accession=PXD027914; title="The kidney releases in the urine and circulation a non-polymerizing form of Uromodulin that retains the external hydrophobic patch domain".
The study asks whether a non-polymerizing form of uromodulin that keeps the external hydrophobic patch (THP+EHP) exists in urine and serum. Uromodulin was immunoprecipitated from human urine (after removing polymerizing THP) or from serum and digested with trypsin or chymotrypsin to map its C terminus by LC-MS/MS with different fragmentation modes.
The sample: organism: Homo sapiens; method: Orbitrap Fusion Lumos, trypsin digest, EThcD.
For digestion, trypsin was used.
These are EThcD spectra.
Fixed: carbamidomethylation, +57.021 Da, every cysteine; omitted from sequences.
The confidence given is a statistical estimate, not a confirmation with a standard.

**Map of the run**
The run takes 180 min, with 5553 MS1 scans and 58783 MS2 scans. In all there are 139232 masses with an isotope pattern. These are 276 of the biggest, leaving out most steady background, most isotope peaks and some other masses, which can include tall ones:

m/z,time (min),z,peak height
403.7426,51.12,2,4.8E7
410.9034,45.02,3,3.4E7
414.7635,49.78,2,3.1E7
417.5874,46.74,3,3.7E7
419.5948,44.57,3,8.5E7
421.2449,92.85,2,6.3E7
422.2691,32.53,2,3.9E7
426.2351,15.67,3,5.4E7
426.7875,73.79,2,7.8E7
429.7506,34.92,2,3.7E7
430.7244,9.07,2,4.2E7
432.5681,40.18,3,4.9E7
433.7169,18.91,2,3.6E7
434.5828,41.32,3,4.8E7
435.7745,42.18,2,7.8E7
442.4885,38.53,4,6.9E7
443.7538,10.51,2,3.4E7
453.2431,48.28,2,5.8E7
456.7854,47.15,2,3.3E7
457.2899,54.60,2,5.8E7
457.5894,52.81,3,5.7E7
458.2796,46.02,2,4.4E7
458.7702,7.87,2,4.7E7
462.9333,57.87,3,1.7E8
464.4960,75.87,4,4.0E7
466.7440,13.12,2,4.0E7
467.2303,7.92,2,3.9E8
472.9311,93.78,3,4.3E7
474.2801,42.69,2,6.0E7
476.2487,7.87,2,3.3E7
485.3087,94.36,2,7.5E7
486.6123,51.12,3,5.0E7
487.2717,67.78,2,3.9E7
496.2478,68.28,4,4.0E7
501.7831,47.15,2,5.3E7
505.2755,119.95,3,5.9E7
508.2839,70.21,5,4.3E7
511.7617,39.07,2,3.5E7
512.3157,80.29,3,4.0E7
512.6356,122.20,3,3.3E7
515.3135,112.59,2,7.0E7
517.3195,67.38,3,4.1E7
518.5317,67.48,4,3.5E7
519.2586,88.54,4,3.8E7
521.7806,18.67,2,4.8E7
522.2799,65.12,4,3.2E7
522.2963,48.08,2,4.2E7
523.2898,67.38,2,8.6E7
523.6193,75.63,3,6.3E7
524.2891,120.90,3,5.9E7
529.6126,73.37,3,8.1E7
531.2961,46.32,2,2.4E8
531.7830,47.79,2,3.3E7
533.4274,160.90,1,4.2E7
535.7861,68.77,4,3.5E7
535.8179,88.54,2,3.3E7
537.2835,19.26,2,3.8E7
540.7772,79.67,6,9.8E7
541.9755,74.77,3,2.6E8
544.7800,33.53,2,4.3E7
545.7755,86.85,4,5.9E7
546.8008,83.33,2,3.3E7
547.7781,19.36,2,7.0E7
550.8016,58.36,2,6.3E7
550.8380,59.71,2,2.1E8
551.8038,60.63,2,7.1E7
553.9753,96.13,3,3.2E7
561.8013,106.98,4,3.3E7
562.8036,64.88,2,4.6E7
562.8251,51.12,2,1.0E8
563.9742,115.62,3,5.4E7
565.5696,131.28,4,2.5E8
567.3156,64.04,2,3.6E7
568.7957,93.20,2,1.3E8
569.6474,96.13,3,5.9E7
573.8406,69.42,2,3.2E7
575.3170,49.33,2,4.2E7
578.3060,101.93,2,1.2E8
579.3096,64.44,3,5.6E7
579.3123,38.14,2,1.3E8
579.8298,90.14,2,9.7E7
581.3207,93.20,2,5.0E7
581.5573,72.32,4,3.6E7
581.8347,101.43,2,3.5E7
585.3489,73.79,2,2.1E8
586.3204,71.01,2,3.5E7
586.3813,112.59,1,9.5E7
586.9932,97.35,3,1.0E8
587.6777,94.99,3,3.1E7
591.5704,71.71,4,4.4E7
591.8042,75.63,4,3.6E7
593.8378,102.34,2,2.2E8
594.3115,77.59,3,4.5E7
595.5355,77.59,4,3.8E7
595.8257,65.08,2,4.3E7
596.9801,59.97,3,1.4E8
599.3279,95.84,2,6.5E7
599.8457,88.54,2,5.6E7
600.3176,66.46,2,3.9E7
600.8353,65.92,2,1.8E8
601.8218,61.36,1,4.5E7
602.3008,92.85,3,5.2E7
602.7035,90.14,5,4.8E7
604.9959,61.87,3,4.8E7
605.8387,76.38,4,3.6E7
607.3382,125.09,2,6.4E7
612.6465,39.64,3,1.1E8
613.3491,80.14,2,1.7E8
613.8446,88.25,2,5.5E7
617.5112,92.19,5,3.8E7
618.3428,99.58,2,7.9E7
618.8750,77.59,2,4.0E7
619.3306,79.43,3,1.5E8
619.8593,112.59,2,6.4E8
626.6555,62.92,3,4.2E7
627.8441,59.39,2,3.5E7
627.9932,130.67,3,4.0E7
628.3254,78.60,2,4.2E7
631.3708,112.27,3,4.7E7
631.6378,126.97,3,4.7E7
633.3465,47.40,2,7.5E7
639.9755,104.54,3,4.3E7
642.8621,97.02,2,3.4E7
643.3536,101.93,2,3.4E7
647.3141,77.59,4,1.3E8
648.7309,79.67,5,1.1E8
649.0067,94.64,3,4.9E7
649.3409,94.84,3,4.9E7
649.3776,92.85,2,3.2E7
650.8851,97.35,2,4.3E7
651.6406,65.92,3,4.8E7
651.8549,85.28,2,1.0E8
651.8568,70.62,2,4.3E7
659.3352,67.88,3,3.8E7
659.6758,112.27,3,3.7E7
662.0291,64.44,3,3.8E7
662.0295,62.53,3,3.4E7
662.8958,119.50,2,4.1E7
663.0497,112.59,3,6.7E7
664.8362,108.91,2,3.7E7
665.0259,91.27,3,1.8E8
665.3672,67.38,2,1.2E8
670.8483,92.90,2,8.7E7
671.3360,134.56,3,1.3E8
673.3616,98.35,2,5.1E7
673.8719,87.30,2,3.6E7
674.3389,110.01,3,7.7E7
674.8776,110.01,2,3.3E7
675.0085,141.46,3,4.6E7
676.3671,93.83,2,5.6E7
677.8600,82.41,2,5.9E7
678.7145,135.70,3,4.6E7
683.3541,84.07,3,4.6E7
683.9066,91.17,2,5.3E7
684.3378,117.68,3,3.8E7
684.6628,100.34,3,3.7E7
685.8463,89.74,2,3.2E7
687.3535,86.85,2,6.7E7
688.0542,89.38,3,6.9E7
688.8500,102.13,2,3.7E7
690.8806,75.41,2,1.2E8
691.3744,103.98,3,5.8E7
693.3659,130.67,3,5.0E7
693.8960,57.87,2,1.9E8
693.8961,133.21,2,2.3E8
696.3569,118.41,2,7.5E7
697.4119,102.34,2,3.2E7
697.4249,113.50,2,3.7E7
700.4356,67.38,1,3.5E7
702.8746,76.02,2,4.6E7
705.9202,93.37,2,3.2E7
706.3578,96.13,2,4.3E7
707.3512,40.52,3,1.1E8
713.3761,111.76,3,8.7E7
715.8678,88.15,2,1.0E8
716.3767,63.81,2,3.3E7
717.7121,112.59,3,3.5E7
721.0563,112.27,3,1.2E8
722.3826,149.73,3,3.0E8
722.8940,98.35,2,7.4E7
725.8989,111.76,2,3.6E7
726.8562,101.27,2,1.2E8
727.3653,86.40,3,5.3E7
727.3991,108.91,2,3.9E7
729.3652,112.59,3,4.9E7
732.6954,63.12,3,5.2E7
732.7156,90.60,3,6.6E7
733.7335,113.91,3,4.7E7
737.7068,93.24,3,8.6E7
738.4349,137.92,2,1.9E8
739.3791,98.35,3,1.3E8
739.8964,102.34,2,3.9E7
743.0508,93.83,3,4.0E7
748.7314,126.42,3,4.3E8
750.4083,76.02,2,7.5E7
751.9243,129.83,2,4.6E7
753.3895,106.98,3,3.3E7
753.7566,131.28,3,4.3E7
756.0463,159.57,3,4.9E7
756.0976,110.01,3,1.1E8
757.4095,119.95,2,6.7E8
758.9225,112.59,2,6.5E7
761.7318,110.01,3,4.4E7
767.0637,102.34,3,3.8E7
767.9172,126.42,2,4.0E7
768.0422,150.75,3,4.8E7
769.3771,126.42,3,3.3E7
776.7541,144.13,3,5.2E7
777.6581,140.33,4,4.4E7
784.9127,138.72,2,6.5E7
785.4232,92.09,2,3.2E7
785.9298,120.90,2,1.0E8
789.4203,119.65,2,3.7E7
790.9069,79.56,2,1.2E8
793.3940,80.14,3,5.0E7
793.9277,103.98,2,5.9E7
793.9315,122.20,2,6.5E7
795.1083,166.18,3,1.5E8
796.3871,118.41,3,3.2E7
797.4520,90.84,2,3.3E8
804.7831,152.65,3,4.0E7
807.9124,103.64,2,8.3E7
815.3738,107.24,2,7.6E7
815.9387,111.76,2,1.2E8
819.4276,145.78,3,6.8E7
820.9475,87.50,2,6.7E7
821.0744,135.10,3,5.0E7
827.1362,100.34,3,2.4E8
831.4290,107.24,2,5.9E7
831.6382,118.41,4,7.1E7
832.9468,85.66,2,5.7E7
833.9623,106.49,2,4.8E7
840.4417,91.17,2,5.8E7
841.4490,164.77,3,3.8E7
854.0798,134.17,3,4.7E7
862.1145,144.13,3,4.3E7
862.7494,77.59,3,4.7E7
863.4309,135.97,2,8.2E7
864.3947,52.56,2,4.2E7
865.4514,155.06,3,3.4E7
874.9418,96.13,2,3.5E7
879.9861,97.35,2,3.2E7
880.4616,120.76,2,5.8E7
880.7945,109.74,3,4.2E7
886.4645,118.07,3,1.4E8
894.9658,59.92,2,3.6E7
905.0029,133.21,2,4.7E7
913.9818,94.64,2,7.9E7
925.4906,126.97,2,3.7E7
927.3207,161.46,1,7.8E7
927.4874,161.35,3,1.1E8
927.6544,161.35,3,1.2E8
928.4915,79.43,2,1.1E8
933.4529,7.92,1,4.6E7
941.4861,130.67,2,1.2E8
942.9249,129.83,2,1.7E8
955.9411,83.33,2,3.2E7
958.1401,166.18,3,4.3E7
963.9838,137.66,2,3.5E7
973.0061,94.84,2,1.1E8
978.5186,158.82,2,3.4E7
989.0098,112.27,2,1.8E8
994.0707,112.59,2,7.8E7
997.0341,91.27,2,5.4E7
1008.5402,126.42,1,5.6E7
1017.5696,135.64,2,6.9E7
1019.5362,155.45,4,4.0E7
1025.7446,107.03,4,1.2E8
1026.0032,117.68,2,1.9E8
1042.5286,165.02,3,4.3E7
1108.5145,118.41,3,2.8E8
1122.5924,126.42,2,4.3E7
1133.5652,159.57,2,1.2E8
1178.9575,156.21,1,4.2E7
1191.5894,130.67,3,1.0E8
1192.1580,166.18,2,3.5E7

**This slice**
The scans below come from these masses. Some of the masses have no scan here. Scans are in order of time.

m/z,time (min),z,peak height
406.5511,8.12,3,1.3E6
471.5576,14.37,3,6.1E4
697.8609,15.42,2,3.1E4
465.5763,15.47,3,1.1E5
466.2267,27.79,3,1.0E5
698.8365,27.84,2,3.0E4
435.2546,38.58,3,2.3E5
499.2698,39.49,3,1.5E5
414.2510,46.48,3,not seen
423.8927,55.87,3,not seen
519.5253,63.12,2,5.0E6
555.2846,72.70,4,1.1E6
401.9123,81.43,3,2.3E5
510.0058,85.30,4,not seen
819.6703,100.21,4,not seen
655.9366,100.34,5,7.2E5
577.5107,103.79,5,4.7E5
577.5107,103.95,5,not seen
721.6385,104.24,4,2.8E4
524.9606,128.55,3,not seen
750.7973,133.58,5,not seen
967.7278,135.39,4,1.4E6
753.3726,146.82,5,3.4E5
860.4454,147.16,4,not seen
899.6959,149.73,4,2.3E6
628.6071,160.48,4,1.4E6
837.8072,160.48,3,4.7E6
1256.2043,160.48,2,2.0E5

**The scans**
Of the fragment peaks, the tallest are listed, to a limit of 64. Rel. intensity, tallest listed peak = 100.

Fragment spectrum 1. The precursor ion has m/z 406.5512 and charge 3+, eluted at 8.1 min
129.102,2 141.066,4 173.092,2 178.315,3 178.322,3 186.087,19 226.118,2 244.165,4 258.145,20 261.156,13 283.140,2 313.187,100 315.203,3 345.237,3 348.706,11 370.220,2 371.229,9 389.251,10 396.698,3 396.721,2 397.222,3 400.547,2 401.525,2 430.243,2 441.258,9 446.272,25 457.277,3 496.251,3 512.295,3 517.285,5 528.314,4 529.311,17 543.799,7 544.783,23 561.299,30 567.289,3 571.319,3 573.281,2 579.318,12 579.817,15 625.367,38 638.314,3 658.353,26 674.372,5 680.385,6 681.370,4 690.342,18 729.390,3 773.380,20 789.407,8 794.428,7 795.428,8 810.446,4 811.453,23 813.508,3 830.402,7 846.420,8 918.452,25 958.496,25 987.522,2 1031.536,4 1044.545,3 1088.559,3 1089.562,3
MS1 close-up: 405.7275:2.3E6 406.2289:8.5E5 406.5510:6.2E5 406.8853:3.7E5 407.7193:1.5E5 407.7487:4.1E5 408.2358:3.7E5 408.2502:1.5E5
Fragment ions: y6+ (674.372); y8+ (846.420); z4+ (430.243); z5+ (529.311); z6+ (658.353); z7+ (773.380); z8+ (830.402); z9+ (958.496); z10++ (543.799); c2+ (261.156); c3+ (389.251); c4+ (446.272); c5+ (561.299); c6+ (690.342); c8+ (918.452); c9+ (1031.536); c10+ (1088.559); c10++ (544.783); y1-H2O+ (129.102); b2-H2O+ (226.118); p-H2O+++ (400.547); c10+ 13C (1089.562)
What it could be:
- DKKGDEVELGK (very high, 99%)

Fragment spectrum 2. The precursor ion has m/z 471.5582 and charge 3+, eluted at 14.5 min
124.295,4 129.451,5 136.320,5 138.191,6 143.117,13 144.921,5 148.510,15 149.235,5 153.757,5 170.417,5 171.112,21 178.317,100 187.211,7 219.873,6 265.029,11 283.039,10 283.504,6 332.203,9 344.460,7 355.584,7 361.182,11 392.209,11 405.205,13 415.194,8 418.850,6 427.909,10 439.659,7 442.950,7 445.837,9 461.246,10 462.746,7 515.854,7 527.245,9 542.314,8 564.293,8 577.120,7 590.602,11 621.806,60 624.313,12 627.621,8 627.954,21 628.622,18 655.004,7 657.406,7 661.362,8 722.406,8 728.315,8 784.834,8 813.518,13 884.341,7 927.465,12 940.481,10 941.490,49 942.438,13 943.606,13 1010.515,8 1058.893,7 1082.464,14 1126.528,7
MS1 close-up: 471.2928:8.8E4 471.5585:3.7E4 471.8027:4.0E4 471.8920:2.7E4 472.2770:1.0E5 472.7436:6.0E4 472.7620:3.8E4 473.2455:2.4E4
Fragment ions: y3+ (361.182); z9+ (1082.464); c3+ (332.203); c4+ (461.246); c5+ (624.313); c10+ (1126.528)
What it could be:
- GTREYNM(+15.99)ALGER (high, 90%)

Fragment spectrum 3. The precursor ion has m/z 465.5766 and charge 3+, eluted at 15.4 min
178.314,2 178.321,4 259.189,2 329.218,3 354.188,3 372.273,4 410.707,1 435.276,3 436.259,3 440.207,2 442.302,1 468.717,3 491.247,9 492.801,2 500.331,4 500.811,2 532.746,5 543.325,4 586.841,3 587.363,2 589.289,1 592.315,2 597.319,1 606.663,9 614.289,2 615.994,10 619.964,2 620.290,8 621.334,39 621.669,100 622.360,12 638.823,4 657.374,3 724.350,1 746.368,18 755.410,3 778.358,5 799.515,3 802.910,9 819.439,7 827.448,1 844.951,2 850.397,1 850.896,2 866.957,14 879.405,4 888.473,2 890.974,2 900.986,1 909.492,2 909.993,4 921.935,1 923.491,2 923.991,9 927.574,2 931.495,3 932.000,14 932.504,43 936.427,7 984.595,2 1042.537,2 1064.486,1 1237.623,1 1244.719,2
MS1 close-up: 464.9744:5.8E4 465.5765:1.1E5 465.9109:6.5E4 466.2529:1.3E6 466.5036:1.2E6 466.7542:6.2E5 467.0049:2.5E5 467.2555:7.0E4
Fragment ions: z9+ (1042.537); b7++ (410.707); c3+ (354.188); c6+ (724.350); c11+ (1237.623)
What it could be:
- AQHQQNLESAIR (high, 90%)

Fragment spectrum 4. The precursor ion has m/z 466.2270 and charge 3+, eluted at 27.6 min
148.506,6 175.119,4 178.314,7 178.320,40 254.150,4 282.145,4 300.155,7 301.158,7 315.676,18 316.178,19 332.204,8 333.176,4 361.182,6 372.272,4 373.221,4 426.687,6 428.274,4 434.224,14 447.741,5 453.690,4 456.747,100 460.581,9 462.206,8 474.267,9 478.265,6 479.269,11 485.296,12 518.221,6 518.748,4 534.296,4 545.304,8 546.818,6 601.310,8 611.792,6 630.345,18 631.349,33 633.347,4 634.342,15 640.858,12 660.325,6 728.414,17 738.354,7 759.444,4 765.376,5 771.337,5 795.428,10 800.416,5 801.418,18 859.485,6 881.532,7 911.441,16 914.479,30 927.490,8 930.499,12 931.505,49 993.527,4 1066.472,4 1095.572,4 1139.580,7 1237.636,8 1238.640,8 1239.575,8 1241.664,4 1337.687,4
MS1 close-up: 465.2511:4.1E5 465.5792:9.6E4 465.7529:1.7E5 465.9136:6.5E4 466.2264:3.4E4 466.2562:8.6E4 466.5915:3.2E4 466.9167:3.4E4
Relative to scan 2, this peptide measures about 15.99 Da lighter. Recurring here: that scan's c3+ and y3+. Shifted by that mass: that scan's z9+ to 1066.472.
Fragment ions: y1+ (175.119); y3+ (361.182); y4+ (474.267); y5+ (545.304); z6+ (660.325); z9+ (1066.472); b7++ (426.687); b8++ (462.206); b9++ (518.748); c3+ (332.204); c6+ (738.354); c11+ (1239.575); b8-NH3++ (453.690)
What it could be:
- GTREYNMALGER (high, 90%)
Apparently also in the isolation window: EGLPVTADK (2+), giving b3+ (300.155); y3+ (333.176); y4+ (434.224); y6+ (630.345)

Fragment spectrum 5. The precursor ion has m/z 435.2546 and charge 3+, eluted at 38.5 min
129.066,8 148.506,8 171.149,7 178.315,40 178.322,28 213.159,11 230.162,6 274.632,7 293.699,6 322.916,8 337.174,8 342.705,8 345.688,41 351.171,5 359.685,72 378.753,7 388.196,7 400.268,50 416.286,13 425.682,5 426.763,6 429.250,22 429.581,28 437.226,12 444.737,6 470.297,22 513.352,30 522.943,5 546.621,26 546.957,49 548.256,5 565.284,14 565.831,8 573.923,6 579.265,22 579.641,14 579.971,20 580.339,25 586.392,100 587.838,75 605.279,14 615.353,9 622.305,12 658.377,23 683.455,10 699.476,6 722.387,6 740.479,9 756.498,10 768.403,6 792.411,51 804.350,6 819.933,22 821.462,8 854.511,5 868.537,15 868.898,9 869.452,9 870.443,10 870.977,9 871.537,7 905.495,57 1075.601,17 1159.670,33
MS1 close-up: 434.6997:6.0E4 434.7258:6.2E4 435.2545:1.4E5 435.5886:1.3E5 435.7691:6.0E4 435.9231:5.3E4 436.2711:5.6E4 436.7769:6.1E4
Fragment ions: y4+ (416.286); y6+ (586.392); y6++ (293.699); y7+ (699.476); y8+ (756.498); y8++ (378.753); z2+ (230.162); z4+ (400.268); z5+ (513.352); z7+ (683.455); z8+ (740.479); z9+ (868.537); z12+ (1159.670); z12++ (580.339); b5+ (548.256); b5++ (274.632); b6+ (605.279); b7++ (359.685); b8++ (388.196); b9++ (444.737); c4+ (437.226); c5+ (565.284); c6+ (622.305); c8+ (792.411); c9+ (905.495); c11+ (1075.601); c12++ (587.838); b7-NH3++ (351.171); p-H2O+++ (429.250); p-NH3+++ (429.581)
What it could be:
- QHPGQGIGLAVVK (very high, 99%)

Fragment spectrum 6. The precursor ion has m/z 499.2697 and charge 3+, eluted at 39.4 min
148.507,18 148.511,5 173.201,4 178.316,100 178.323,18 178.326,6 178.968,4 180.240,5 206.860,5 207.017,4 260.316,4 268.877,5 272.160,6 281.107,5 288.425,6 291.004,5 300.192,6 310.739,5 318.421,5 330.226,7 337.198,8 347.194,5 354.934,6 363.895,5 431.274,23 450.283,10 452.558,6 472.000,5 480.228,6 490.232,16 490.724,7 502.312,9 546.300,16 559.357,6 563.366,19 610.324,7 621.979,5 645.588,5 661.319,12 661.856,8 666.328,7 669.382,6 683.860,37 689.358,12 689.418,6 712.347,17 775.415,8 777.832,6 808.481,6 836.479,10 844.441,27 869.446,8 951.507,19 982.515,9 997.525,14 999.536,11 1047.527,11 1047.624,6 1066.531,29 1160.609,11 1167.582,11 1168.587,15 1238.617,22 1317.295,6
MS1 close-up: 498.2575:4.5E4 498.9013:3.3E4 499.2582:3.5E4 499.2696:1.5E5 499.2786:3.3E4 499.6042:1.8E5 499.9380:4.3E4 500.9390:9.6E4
Fragment ions: z3+ (330.226); z4+ (431.274); z5+ (546.300); z9+ (1047.527); z10+ (1160.609); c2+ (337.198); c3+ (450.283); c4+ (563.366); c6+ (836.479); c7+ (951.507); c8+ (1066.531); c9+ (1167.582); c10+ (1238.617); c11++ (683.860); z7+H+ (775.415); c9+ 13C (1168.587)
What it could be:
- RYLLCLDDTAKK (very high, 99%)

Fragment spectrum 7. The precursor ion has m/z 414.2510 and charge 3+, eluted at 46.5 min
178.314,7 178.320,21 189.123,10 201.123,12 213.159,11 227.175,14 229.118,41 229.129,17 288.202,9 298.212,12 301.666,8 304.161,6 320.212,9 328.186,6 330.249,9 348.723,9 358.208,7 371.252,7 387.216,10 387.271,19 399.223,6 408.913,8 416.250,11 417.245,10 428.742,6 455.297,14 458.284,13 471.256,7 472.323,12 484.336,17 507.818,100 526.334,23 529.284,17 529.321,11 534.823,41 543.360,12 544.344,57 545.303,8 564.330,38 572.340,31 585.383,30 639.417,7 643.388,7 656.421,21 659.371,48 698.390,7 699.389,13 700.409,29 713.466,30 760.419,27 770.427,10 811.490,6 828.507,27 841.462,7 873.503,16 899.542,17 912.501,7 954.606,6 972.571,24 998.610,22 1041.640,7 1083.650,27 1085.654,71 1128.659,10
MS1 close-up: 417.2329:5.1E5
Fragment ions: y2+ (304.161); y3+ (417.245); y4+ (545.303); y5++ (301.666); y6++ (358.208); z4+ (529.284); z6+ (699.389); z7+ (770.427); z8+ (841.462); z9+ (912.501); b5+ (455.297); b6+ (526.334); b7+ (639.417); b7++ (320.212); b8++ (348.723); c3+ (330.249); c5+ (472.323); c6+ (543.360); c8+ (713.466); c10+ (954.606); c11+ (1083.650)
What it could be:
- KALAAALGQIER (very high, 99%)

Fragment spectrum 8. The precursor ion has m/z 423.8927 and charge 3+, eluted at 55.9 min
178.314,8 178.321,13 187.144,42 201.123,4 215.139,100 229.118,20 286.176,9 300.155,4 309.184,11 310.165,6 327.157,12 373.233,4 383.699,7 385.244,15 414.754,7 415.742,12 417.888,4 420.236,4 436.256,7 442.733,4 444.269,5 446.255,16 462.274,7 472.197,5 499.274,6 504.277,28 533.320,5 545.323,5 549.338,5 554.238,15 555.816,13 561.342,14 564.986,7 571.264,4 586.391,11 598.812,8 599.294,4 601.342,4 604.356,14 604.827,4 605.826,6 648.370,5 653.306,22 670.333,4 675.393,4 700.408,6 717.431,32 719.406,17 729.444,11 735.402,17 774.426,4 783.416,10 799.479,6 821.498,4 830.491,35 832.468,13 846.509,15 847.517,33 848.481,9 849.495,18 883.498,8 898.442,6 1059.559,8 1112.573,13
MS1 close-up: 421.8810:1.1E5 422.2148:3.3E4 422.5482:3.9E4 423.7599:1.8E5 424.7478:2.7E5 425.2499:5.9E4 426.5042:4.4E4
Fragment ions: y4+ (504.277); y5++ (309.184); z3+ (373.233); z5+ (601.342); z6+ (700.408); z7+ (799.479); z9+ (1059.559); z10++ (598.812); b5+ (554.238); b6+ (653.306); b6++ (327.157); b7++ (383.699); c4+ (472.197); c5+ (571.264); c6+ (670.333); c7+ (783.416); c8+ (898.442); c10+ (1112.573); p-H2O+++ (417.888)
What it could be:
- GHEMVVIDTLR (very high, 99%)
Apparently also in the isolation window: TLAVALMK (2+), giving b2+ (215.139); b3+ (286.176); b4+ (385.244); y4+ (462.274); y5+ (561.342)

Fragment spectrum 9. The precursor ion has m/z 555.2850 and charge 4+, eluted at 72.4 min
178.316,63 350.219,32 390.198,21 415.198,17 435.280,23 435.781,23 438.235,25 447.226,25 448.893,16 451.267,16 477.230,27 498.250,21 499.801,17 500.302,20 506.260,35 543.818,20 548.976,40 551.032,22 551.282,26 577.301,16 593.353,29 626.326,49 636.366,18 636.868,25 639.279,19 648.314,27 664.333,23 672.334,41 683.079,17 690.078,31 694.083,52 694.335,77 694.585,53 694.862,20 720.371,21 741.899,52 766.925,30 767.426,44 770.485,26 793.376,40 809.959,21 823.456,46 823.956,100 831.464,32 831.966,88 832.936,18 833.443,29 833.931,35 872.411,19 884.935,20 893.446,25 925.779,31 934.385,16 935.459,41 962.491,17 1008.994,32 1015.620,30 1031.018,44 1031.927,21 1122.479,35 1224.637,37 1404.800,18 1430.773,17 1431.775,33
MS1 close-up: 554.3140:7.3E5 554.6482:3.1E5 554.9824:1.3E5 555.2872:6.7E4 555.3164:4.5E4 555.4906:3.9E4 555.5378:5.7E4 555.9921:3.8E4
Fragment ions: y9++ (506.260); y12++ (672.334); z9++ (498.250); z17++ (884.935); z18++ (935.459); z19++ (1008.994); b9++ (438.235); c3+ (350.219); c4+ (451.267); c12+ (1224.637); c16++ (832.936); c19++ (962.491); c20++ (1031.018); p-NH3++++ (551.032); p-NH3++++ 13C (551.282); c16++ 13C (833.443)
What it could be:
- KGFTALDAAGQFGVFHSTAHR (high, 90%)

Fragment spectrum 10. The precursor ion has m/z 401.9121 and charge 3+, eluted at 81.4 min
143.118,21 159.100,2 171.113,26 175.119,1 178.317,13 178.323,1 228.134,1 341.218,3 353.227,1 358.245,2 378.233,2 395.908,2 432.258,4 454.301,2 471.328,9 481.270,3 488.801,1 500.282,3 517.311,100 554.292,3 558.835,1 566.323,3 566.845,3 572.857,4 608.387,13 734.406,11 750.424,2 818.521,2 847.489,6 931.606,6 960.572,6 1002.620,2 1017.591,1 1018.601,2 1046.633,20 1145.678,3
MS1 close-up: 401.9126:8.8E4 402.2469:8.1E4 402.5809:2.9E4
Fragment ions: y1+ (175.119); y4+ (500.282); y6+ (750.424); y7++ (432.258); y8++ (488.801); y9++ (517.311); y10++ (566.845); y10+++ (378.233); z1+ (159.100); z6+ (734.406); z7+ (847.489); z8+ (960.572); z9+ (1017.591); z10++ (558.835); b2+ (171.113); b3+ (228.134); b4+ (341.218); b5+ (454.301); c4+ (358.245); c5+ (471.328); c6+ (608.387); c8+ (818.521); c9+ (931.606); c10+ (1046.633); z9+H+ (1018.601); a2+ (143.118); p-H2O+++ (395.908)
What it could be:
- AVGLLHLPLDR (very high, 99%)

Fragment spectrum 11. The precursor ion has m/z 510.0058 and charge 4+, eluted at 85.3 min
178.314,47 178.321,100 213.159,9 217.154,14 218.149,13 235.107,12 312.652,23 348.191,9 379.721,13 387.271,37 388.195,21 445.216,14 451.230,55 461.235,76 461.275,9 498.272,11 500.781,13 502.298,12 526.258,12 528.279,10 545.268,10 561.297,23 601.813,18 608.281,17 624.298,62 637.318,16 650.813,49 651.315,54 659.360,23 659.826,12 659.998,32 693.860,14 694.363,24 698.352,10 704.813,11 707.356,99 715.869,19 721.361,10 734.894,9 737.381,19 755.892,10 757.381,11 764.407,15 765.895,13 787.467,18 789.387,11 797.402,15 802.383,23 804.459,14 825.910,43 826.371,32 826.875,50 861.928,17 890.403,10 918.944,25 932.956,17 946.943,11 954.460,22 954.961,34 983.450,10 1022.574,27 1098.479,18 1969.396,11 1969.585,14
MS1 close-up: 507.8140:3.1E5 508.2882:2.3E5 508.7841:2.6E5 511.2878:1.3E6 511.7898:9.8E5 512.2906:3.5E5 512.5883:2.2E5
Fragment ions: y2+ (218.149); y5+ (461.235); y6+ (624.298); y6++ (312.652); y7+ (737.381); y16++ (954.961); z4+ (388.195); z5+ (445.216); z6+ (608.281); z7+ (721.361); z9+ (983.450); z10+ (1098.479); z12++ (704.813); z14++ (826.371); z15++ (890.403); z16++ (946.943); b10++ (650.813); b11++ (707.356); b12+++ (526.258); b13+++ (545.268); c3+ (387.271); c4+ (502.298); c8++ (528.279); c9++ (601.813); c11++ (715.869); c12++ (797.402); c13++ (825.910); c15++ (918.944); c16++ (954.460); b11-H2O++ (698.352); b10++ 13C (651.315); z14++ 13C (826.875)
What it could be:
- KIQDKYFDFDIYGADAK (very high, 99%)

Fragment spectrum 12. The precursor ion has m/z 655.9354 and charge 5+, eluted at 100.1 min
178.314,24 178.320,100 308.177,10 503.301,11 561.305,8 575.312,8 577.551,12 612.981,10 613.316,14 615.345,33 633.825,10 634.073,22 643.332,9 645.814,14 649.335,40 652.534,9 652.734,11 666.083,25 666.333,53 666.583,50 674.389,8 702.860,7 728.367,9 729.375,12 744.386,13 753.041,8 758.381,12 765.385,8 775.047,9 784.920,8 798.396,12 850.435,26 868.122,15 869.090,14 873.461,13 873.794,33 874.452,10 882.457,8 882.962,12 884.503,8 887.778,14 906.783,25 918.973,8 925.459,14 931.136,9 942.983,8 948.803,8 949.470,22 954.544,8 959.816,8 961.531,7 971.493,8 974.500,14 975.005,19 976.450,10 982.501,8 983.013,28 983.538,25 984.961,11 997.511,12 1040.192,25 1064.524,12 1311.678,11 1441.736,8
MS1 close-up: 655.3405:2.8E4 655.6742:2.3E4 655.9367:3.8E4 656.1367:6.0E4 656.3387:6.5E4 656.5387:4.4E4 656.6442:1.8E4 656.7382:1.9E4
Fragment ions: y5+ (615.345); y5++ (308.177); y6+ (744.386); y15++ (882.457); z6+ (728.367); z8+ (954.544); z15++ (874.452); z16++ (942.983); z17++ (971.493); z19++ (1064.524); z22+++ (798.396); z26+++ (925.459); b25+++ (887.778); c4+ (503.301); c8+ (884.503); c11++ (575.312); c15++ (765.385); c17++ (850.435); c18++ (918.973); c18+++ (612.981); c22+++ (775.047); c29+++ (1040.192); y15-H2O++ (873.461); z6+H+ (729.375); z12+H+ (1441.736); p-NH3^5 (652.534); c18+++ 13C (613.316); p-NH3^5 13C (652.734); y15++ 13C (882.962)
What it could be:
- ILVCGLNPHAGEGGHLGHEEIDIIEPTLER (high, 90%)

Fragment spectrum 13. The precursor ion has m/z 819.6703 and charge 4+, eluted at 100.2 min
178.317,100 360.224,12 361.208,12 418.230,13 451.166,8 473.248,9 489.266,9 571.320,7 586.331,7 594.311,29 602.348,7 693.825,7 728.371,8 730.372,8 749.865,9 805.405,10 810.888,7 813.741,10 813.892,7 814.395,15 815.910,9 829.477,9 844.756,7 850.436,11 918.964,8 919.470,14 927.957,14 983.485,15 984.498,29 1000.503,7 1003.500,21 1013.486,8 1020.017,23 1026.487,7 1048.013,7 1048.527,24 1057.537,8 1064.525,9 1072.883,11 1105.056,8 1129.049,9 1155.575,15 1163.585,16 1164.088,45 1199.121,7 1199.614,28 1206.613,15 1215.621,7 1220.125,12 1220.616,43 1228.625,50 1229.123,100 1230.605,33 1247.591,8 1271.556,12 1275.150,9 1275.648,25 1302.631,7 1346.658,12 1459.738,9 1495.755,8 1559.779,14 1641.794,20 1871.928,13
The same neutral mass as scan 12, at another charge and at about the same time. Recurring here: that scan's c17++, c18++, z6+ and z19++.
Fragment ions: z6+ (728.371); z19++ (1064.525); z24++ (1302.631); b24+++ (844.756); c17++ (850.436); c18++ (918.964); c19++ (983.485); c20++ (1048.013); c24++ (1275.150); c29++ (1559.779); c18++ 13C (919.470); c24++ 13C (1275.648)
What it could be:
- ILVCGLNPHAGEGGHLGHEEIDIIEPTLER (high, 90%)

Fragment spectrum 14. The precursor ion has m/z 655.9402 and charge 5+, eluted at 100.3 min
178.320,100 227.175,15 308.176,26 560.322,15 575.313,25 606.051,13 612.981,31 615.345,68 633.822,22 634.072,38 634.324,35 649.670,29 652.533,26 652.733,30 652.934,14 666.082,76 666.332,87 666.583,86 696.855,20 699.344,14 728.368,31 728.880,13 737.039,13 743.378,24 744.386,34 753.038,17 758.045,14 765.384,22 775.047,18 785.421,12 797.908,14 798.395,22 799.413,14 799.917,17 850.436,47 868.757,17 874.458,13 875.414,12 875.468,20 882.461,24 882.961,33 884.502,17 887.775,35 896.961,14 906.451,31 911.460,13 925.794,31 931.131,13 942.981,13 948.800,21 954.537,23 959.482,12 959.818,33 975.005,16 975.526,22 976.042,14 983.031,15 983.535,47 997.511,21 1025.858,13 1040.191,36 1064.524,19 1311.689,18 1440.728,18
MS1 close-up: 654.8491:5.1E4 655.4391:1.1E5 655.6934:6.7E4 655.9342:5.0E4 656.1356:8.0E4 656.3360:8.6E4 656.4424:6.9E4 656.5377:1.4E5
Same neutral mass as scan 13, in a different charge state and at about the same time. Recurring here: scan 13's c17++, z6+ and z19++.
Fragment ions: y5+ (615.345); y5++ (308.176); y6+ (744.386); y12++ (728.880); y15++ (882.461); y16+++ (634.324); y21+++ (758.045); z6+ (728.368); z8+ (954.537); z11+ (1311.689); z12+ (1440.728); z15++ (874.458); z16++ (942.981); z19++ (1064.524); z22+++ (798.395); z24+++ (868.757); z25+++ (906.451); b2+ (227.175); b25+++ (887.775); c5+ (560.322); c8+ (884.502); c11++ (575.313); c14++ (696.855); c15++ (765.384); c17++ (850.436); c18+++ (612.981); c22+++ (775.047); c26+++ (925.794); c27+++ (959.482); c29+++ (1040.191); p-NH3^5 (652.533); p-NH3^5 13C (652.733); p-NH3^5 13C2 (652.934); y15++ 13C (882.961); c27+++ 13C (959.818)
What it could be:
- ILVCGLNPHAGEGGHLGHEEIDIIEPTLER (high, 90%)

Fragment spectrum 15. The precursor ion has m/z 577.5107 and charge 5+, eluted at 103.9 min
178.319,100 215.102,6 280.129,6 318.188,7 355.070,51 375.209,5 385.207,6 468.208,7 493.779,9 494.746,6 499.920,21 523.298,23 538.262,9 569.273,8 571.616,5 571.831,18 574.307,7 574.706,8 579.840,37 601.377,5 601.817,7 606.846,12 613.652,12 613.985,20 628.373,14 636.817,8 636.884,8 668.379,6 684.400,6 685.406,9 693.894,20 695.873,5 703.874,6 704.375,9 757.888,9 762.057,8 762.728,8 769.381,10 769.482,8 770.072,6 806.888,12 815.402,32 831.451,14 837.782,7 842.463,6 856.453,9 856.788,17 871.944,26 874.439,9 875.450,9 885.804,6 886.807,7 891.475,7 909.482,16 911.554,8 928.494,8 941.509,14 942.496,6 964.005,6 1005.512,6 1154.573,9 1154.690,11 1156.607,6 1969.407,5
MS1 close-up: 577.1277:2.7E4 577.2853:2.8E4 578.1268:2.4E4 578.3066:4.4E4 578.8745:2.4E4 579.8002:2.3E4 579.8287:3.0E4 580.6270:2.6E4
Fragment ions: y9++ (523.298); y10++ (579.840); y12++ (693.894); z10++ (571.831); z11++ (628.373); z20+++ (762.057); z23+++ (856.453); b12++ (636.817); b14+++ (499.920); b15++ (806.888); b15+++ (538.262); b17+++ (613.652); c3+ (318.188); c4+ (375.209); c6+ (601.377); c9++ (493.779); c11++ (601.817); c14++ (757.888); c15++ (815.402); c16++ (871.944); c17++ (928.494); c18++ (964.005); c23+++ (831.451); c24+++ (885.804); c25+++ (909.482); y6-NH3+ (704.375); b17+++ 13C (613.985); z23+++ 13C (856.788)
What it could be:
- SRGGLLTFHDTSPQDLIARPLAQYAR (very high, 99%)

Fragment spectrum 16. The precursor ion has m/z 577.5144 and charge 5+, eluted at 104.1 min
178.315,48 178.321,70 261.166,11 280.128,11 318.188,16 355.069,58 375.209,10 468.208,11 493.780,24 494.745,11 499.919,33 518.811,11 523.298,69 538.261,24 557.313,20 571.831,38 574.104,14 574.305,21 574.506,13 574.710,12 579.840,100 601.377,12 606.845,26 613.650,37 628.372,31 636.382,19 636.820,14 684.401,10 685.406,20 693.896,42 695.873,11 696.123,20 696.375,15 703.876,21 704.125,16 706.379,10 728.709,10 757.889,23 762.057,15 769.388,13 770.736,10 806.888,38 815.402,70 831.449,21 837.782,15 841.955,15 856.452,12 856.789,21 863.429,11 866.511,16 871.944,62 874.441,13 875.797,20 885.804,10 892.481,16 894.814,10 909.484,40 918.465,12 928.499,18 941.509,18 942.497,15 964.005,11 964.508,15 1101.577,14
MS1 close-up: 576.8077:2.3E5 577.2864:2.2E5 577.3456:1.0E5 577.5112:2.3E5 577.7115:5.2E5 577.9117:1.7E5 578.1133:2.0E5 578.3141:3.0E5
Same precursor as scan 15 and at about the same time. The peaks in common include scan 15's c25+++, y9++, y10++, y12++, z10++, z11++, z20+++ and z23+++.
Fragment ions: y9++ (523.298); y10++ (579.840); y11++ (636.382); y12++ (693.896); z10++ (571.831); z11++ (628.372); z15++ (841.955); z16++ (892.481); z20+++ (762.057); z23+++ (856.452); b12++ (636.820); b14+++ (499.919); b15++ (806.888); b15+++ (538.261); b16++ (863.429); b17+++ (613.650); c2+ (261.166); c3+ (318.188); c4+ (375.209); c6+ (601.377); c9++ (493.780); c10+ (1101.577); c14++ (757.889); c15++ (815.402); c16++ (871.944); c18++ (964.005); c23+++ (831.449); c24+++ (885.804); c25+++ (909.484); p-NH3^5 (574.104); p-NH3^5 13C (574.305); p-NH3^5 13C2 (574.506); p-NH3^5 13C3 (574.710); z23+++ 13C (856.789); c18++ 13C (964.508)
What it could be:
- SRGGLLTFHDTSPQDLIARPLAQYAR (high, 90%)

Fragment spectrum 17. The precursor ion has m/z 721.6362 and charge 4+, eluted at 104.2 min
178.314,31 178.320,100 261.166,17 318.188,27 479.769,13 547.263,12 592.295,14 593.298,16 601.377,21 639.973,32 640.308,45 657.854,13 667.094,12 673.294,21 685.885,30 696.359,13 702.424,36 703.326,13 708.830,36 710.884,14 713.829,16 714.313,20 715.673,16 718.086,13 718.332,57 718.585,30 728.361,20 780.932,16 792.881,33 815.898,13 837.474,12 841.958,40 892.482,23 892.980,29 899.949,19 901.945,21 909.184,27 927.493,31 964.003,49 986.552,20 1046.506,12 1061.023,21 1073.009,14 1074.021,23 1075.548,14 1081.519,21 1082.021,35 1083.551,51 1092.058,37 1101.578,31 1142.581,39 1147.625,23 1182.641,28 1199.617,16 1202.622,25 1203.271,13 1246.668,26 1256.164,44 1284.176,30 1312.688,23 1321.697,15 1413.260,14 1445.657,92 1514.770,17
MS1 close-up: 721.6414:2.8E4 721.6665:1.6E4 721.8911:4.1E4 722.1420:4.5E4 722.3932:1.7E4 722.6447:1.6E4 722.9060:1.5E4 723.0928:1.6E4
The same neutral mass as scan 15, in a different charge state and at about the same time. Recurring here: that scan's c3+, c6+ and c18++.
Fragment ions: z5+ (592.295); z8++ (479.769); z12++ (685.885); z15++ (841.958); z16++ (892.482); z19++ (1092.058); z20++ (1142.581); z23++ (1284.176); z24++ (1312.688); z25+++ (927.493); b11++ (593.298); c2+ (261.166); c3+ (318.188); c6+ (601.377); c7+ (702.424); c9+ (986.552); c10+ (1101.578); c11+ (1202.622); c14+ (1514.770); c18++ (964.003); c22++ (1182.641); c23++ (1246.668); z16++ 13C (892.980)
What it could be:
- SRGGLLTFHDTSPQDLIARPLAQYAR (very high, 99%)

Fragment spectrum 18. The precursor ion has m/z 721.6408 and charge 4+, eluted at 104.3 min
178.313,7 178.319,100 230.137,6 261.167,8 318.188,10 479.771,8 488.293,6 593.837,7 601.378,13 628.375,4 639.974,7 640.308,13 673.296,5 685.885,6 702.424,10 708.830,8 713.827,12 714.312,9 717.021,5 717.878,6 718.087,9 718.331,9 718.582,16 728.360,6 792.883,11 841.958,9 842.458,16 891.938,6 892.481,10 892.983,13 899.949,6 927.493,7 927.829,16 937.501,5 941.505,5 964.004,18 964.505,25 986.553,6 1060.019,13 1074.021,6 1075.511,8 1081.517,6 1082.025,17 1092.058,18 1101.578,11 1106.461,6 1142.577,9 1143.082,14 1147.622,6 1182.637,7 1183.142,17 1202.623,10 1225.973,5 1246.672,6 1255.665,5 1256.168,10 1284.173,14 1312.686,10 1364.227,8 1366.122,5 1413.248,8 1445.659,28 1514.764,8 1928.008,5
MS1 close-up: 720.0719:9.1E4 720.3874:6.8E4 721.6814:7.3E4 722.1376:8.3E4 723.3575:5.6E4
The same neutral mass as scan 16, in a different charge state and at about the same time. The peaks in common include scan 16's c2+, c3+, c6+, c10+, c18++, z11++, z15++ and z16++.
Fragment ions: z2+ (230.137); z8++ (479.771); z11++ (628.375); z12++ (685.885); z15++ (841.958); z16++ (892.481); z19++ (1092.058); z20++ (1142.577); z22++ (1255.665); z23++ (1284.173); z24++ (1312.686); z25+++ (927.493); c2+ (261.167); c3+ (318.188); c5+ (488.293); c6+ (601.378); c7+ (702.424); c9+ (986.553); c10+ (1101.578); c11+ (1202.623); c14+ (1514.764); c18++ (964.004); c22++ (1182.637); c23++ (1246.672); z15++ 13C (842.458); z16++ 13C (892.983); z25+++ 13C (927.829); c18++ 13C (964.505); z20++ 13C (1143.082); c22++ 13C (1183.142); z22++ 13C (1256.168)
What it could be:
- SRGGLLTFHDTSPQDLIARPLAQYAR (high, 90%)

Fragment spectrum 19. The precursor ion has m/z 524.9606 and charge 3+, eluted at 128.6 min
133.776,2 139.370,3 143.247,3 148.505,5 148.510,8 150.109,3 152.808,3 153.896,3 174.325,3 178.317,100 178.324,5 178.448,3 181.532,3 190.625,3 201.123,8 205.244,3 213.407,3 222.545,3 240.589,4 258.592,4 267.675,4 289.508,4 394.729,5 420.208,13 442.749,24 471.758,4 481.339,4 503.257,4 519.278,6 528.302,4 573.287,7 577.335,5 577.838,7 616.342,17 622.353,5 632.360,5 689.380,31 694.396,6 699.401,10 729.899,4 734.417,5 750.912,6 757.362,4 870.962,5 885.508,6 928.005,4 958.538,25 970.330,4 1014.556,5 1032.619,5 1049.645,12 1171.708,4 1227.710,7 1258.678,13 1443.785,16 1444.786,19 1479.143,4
Fragment ions: y4+ (420.208); y5+ (519.278); y6+ (632.360); y7+ (689.380); y8++ (394.729); z5+ (503.257); z6+ (616.342); z9+ (885.508); z10+ (1014.556); z12+ (1258.678); c9+ (958.538); c12+ (1227.710); c14+ (1443.785); c14+ 13C (1444.786)
What it could be:
- VAQMLELVGLVGSEK (very high, 99%)

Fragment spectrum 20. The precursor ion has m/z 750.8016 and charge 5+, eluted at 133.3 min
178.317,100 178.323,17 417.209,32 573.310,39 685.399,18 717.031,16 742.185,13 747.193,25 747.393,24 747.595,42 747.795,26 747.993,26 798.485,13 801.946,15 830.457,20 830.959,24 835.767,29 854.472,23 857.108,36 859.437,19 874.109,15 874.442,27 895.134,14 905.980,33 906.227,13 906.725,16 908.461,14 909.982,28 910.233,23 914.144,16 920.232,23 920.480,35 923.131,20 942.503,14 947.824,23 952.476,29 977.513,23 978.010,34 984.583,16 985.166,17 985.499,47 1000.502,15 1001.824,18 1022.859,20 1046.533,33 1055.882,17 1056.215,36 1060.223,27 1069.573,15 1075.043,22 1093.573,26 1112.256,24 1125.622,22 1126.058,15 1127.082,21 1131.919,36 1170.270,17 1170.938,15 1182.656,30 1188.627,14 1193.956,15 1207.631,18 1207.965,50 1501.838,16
Fragment ions: z6+ (685.399); z7+ (798.485); z9+ (984.583); z14++ (801.946); z15++ (830.457); z17++ (942.503); z23+++ (857.108); z30+++ (1060.223); z31+++ (1112.256); c5+ (417.209); c6+ (573.310); c12+ (1069.573); c13+ (1182.656); c20++ (978.010); c21++ (1046.533); c22++ (1075.043); c22+++ (717.031); c25+++ (835.767); c26+++ (874.109); c27+++ (923.131); c29+++ (985.166); c30+++ (1022.859); c31+++ (1055.882); c32+++ (1093.573); c33+++ (1131.919); c35+++ (1207.631); b11-H2O+ (977.513); p-H2O^5 (747.193); p-NH3^5 (747.393); p-NH3^5 13C (747.595); p-NH3^5 13C2 (747.795); p-NH3^5 13C3 (747.993); z15++ 13C (830.959); c26+++ 13C (874.442); c29+++ 13C (985.499); c31+++ 13C (1056.215); c35+++ 13C (1207.965)
What it could be:
- GGGLDRLPAGTGIEPVVTCSHGEVKDFSVLVLDNIK (high, 90%)

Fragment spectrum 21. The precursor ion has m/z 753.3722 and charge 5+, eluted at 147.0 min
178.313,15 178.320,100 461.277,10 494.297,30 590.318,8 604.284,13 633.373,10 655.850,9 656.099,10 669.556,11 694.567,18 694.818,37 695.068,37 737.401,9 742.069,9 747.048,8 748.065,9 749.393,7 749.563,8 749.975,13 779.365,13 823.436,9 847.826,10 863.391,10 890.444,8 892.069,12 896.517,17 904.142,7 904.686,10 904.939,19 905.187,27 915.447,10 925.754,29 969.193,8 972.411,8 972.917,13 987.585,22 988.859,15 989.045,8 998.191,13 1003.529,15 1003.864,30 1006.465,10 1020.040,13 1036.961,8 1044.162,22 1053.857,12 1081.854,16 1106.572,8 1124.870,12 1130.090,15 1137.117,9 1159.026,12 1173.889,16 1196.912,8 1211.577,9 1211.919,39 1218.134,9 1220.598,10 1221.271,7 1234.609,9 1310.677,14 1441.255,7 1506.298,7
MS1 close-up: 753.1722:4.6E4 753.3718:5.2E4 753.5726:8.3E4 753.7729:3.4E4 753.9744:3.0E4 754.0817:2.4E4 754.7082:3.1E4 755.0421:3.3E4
Fragment ions: nothing assigned
What it could be: unknown

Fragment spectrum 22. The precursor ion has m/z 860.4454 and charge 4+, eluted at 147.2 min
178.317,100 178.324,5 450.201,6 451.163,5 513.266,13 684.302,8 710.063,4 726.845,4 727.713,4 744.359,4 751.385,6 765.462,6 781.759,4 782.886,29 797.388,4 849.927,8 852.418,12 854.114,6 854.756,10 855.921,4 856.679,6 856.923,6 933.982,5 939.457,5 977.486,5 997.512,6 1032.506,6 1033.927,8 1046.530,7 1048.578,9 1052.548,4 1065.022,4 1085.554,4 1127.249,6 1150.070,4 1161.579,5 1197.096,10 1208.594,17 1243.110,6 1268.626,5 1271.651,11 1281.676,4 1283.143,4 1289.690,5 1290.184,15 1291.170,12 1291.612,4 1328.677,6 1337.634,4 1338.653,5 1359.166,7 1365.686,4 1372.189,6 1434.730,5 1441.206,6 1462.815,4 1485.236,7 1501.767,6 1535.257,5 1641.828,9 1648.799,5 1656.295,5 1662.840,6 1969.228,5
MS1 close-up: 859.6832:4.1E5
Fragment ions: z14+ (1462.815); z18++ (933.982); z19++ (977.486); z25+++ (854.114); z30+++ (1046.530); c7+ (765.462); c10+ (1048.578); c22++ (1150.070); c24++ (1243.110); c25++ (1271.651); c30++ (1535.257); y26-NH3++ (1337.634)
What it could be:
- VADHVLLDPAAVMHSSMADLAHSVGISEPTIVR (high, 90%)

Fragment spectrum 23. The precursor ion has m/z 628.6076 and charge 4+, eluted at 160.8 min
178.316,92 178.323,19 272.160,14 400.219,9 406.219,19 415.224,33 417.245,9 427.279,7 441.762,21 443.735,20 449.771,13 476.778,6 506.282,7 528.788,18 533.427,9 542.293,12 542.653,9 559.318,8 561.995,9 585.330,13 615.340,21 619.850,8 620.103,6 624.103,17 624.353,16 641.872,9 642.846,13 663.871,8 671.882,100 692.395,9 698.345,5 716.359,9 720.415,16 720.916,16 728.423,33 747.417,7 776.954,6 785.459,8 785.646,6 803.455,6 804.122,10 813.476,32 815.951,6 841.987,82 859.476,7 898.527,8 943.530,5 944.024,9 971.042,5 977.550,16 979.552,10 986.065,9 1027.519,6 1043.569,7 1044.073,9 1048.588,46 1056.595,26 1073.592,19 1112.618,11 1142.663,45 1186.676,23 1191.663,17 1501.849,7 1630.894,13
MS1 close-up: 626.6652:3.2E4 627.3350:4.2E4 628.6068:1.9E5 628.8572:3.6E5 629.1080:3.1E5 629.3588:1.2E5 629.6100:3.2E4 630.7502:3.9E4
Fragment ions: y9+ (898.527); y9++ (449.771); y12++ (615.340); y13++ (671.882); y14++ (728.423); y16++ (813.476); y16+++ (542.653); y17++ (841.987); y22++ (1056.595); y23+++ (747.417); z4+ (427.279); z9++ (441.762); z10++ (506.282); z13++ (663.871); z14++ (720.415); z15++ (776.954); z20++ (977.550); z22++ (1048.588); z25+++ (803.455); b3+ (272.160); b4+ (400.219); b6+ (542.293); b8+ (716.359); c4+ (417.245); c6+ (559.318); c12+ (1073.592); c13+ (1186.676); c16+ (1501.849); c17+ (1630.894); c25++ (1191.663); b8-H2O+ (698.345); p-H2O++++ (624.103); p-NH3++++ (624.353); z14++ 13C (720.916)
What it could be:
- SALQAASSIGGLILTTEAAIAEAPKK (very high, 99%)

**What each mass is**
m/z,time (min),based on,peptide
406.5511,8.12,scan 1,DKKGDEVELGK
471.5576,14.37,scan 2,GTREYNM(+15.99)ALGER
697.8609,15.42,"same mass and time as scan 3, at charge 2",AQHQQNLESAIR
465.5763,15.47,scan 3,AQHQQNLESAIR
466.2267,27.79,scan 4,GTREYNMALGER
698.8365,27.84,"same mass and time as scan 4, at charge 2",GTREYNMALGER
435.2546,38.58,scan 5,QHPGQGIGLAVVK
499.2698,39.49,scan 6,RYLLCLDDTAKK
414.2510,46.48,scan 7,KALAAALGQIER
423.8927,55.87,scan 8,GHEMVVIDTLR
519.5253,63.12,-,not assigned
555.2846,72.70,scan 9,KGFTALDAAGQFGVFHSTAHR
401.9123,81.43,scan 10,AVGLLHLPLDR
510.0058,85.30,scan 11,KIQDKYFDFDIYGADAK
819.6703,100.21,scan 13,ILVCGLNPHAGEGGHLGHEEIDIIEPTLER
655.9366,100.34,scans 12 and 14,ILVCGLNPHAGEGGHLGHEEIDIIEPTLER
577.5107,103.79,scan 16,SRGGLLTFHDTSPQDLIARPLAQYAR
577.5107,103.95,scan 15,SRGGLLTFHDTSPQDLIARPLAQYAR
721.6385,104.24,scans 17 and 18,SRGGLLTFHDTSPQDLIARPLAQYAR
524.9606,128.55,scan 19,VAQMLELVGLVGSEK
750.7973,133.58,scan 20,GGGLDRLPAGTGIEPVVTCSHGEVKDFSVLVLDNIK
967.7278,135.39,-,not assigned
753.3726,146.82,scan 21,not assigned
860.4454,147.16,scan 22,VADHVLLDPAAVMHSSMADLAHSVGISEPTIVR
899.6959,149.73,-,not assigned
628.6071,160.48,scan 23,SALQAASSIGGLILTTEAAIAEAPKK
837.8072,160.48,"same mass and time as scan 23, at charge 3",SALQAASSIGGLILTTEAAIAEAPKK
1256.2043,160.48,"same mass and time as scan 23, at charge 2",SALQAASSIGGLILTTEAAIAEAPKK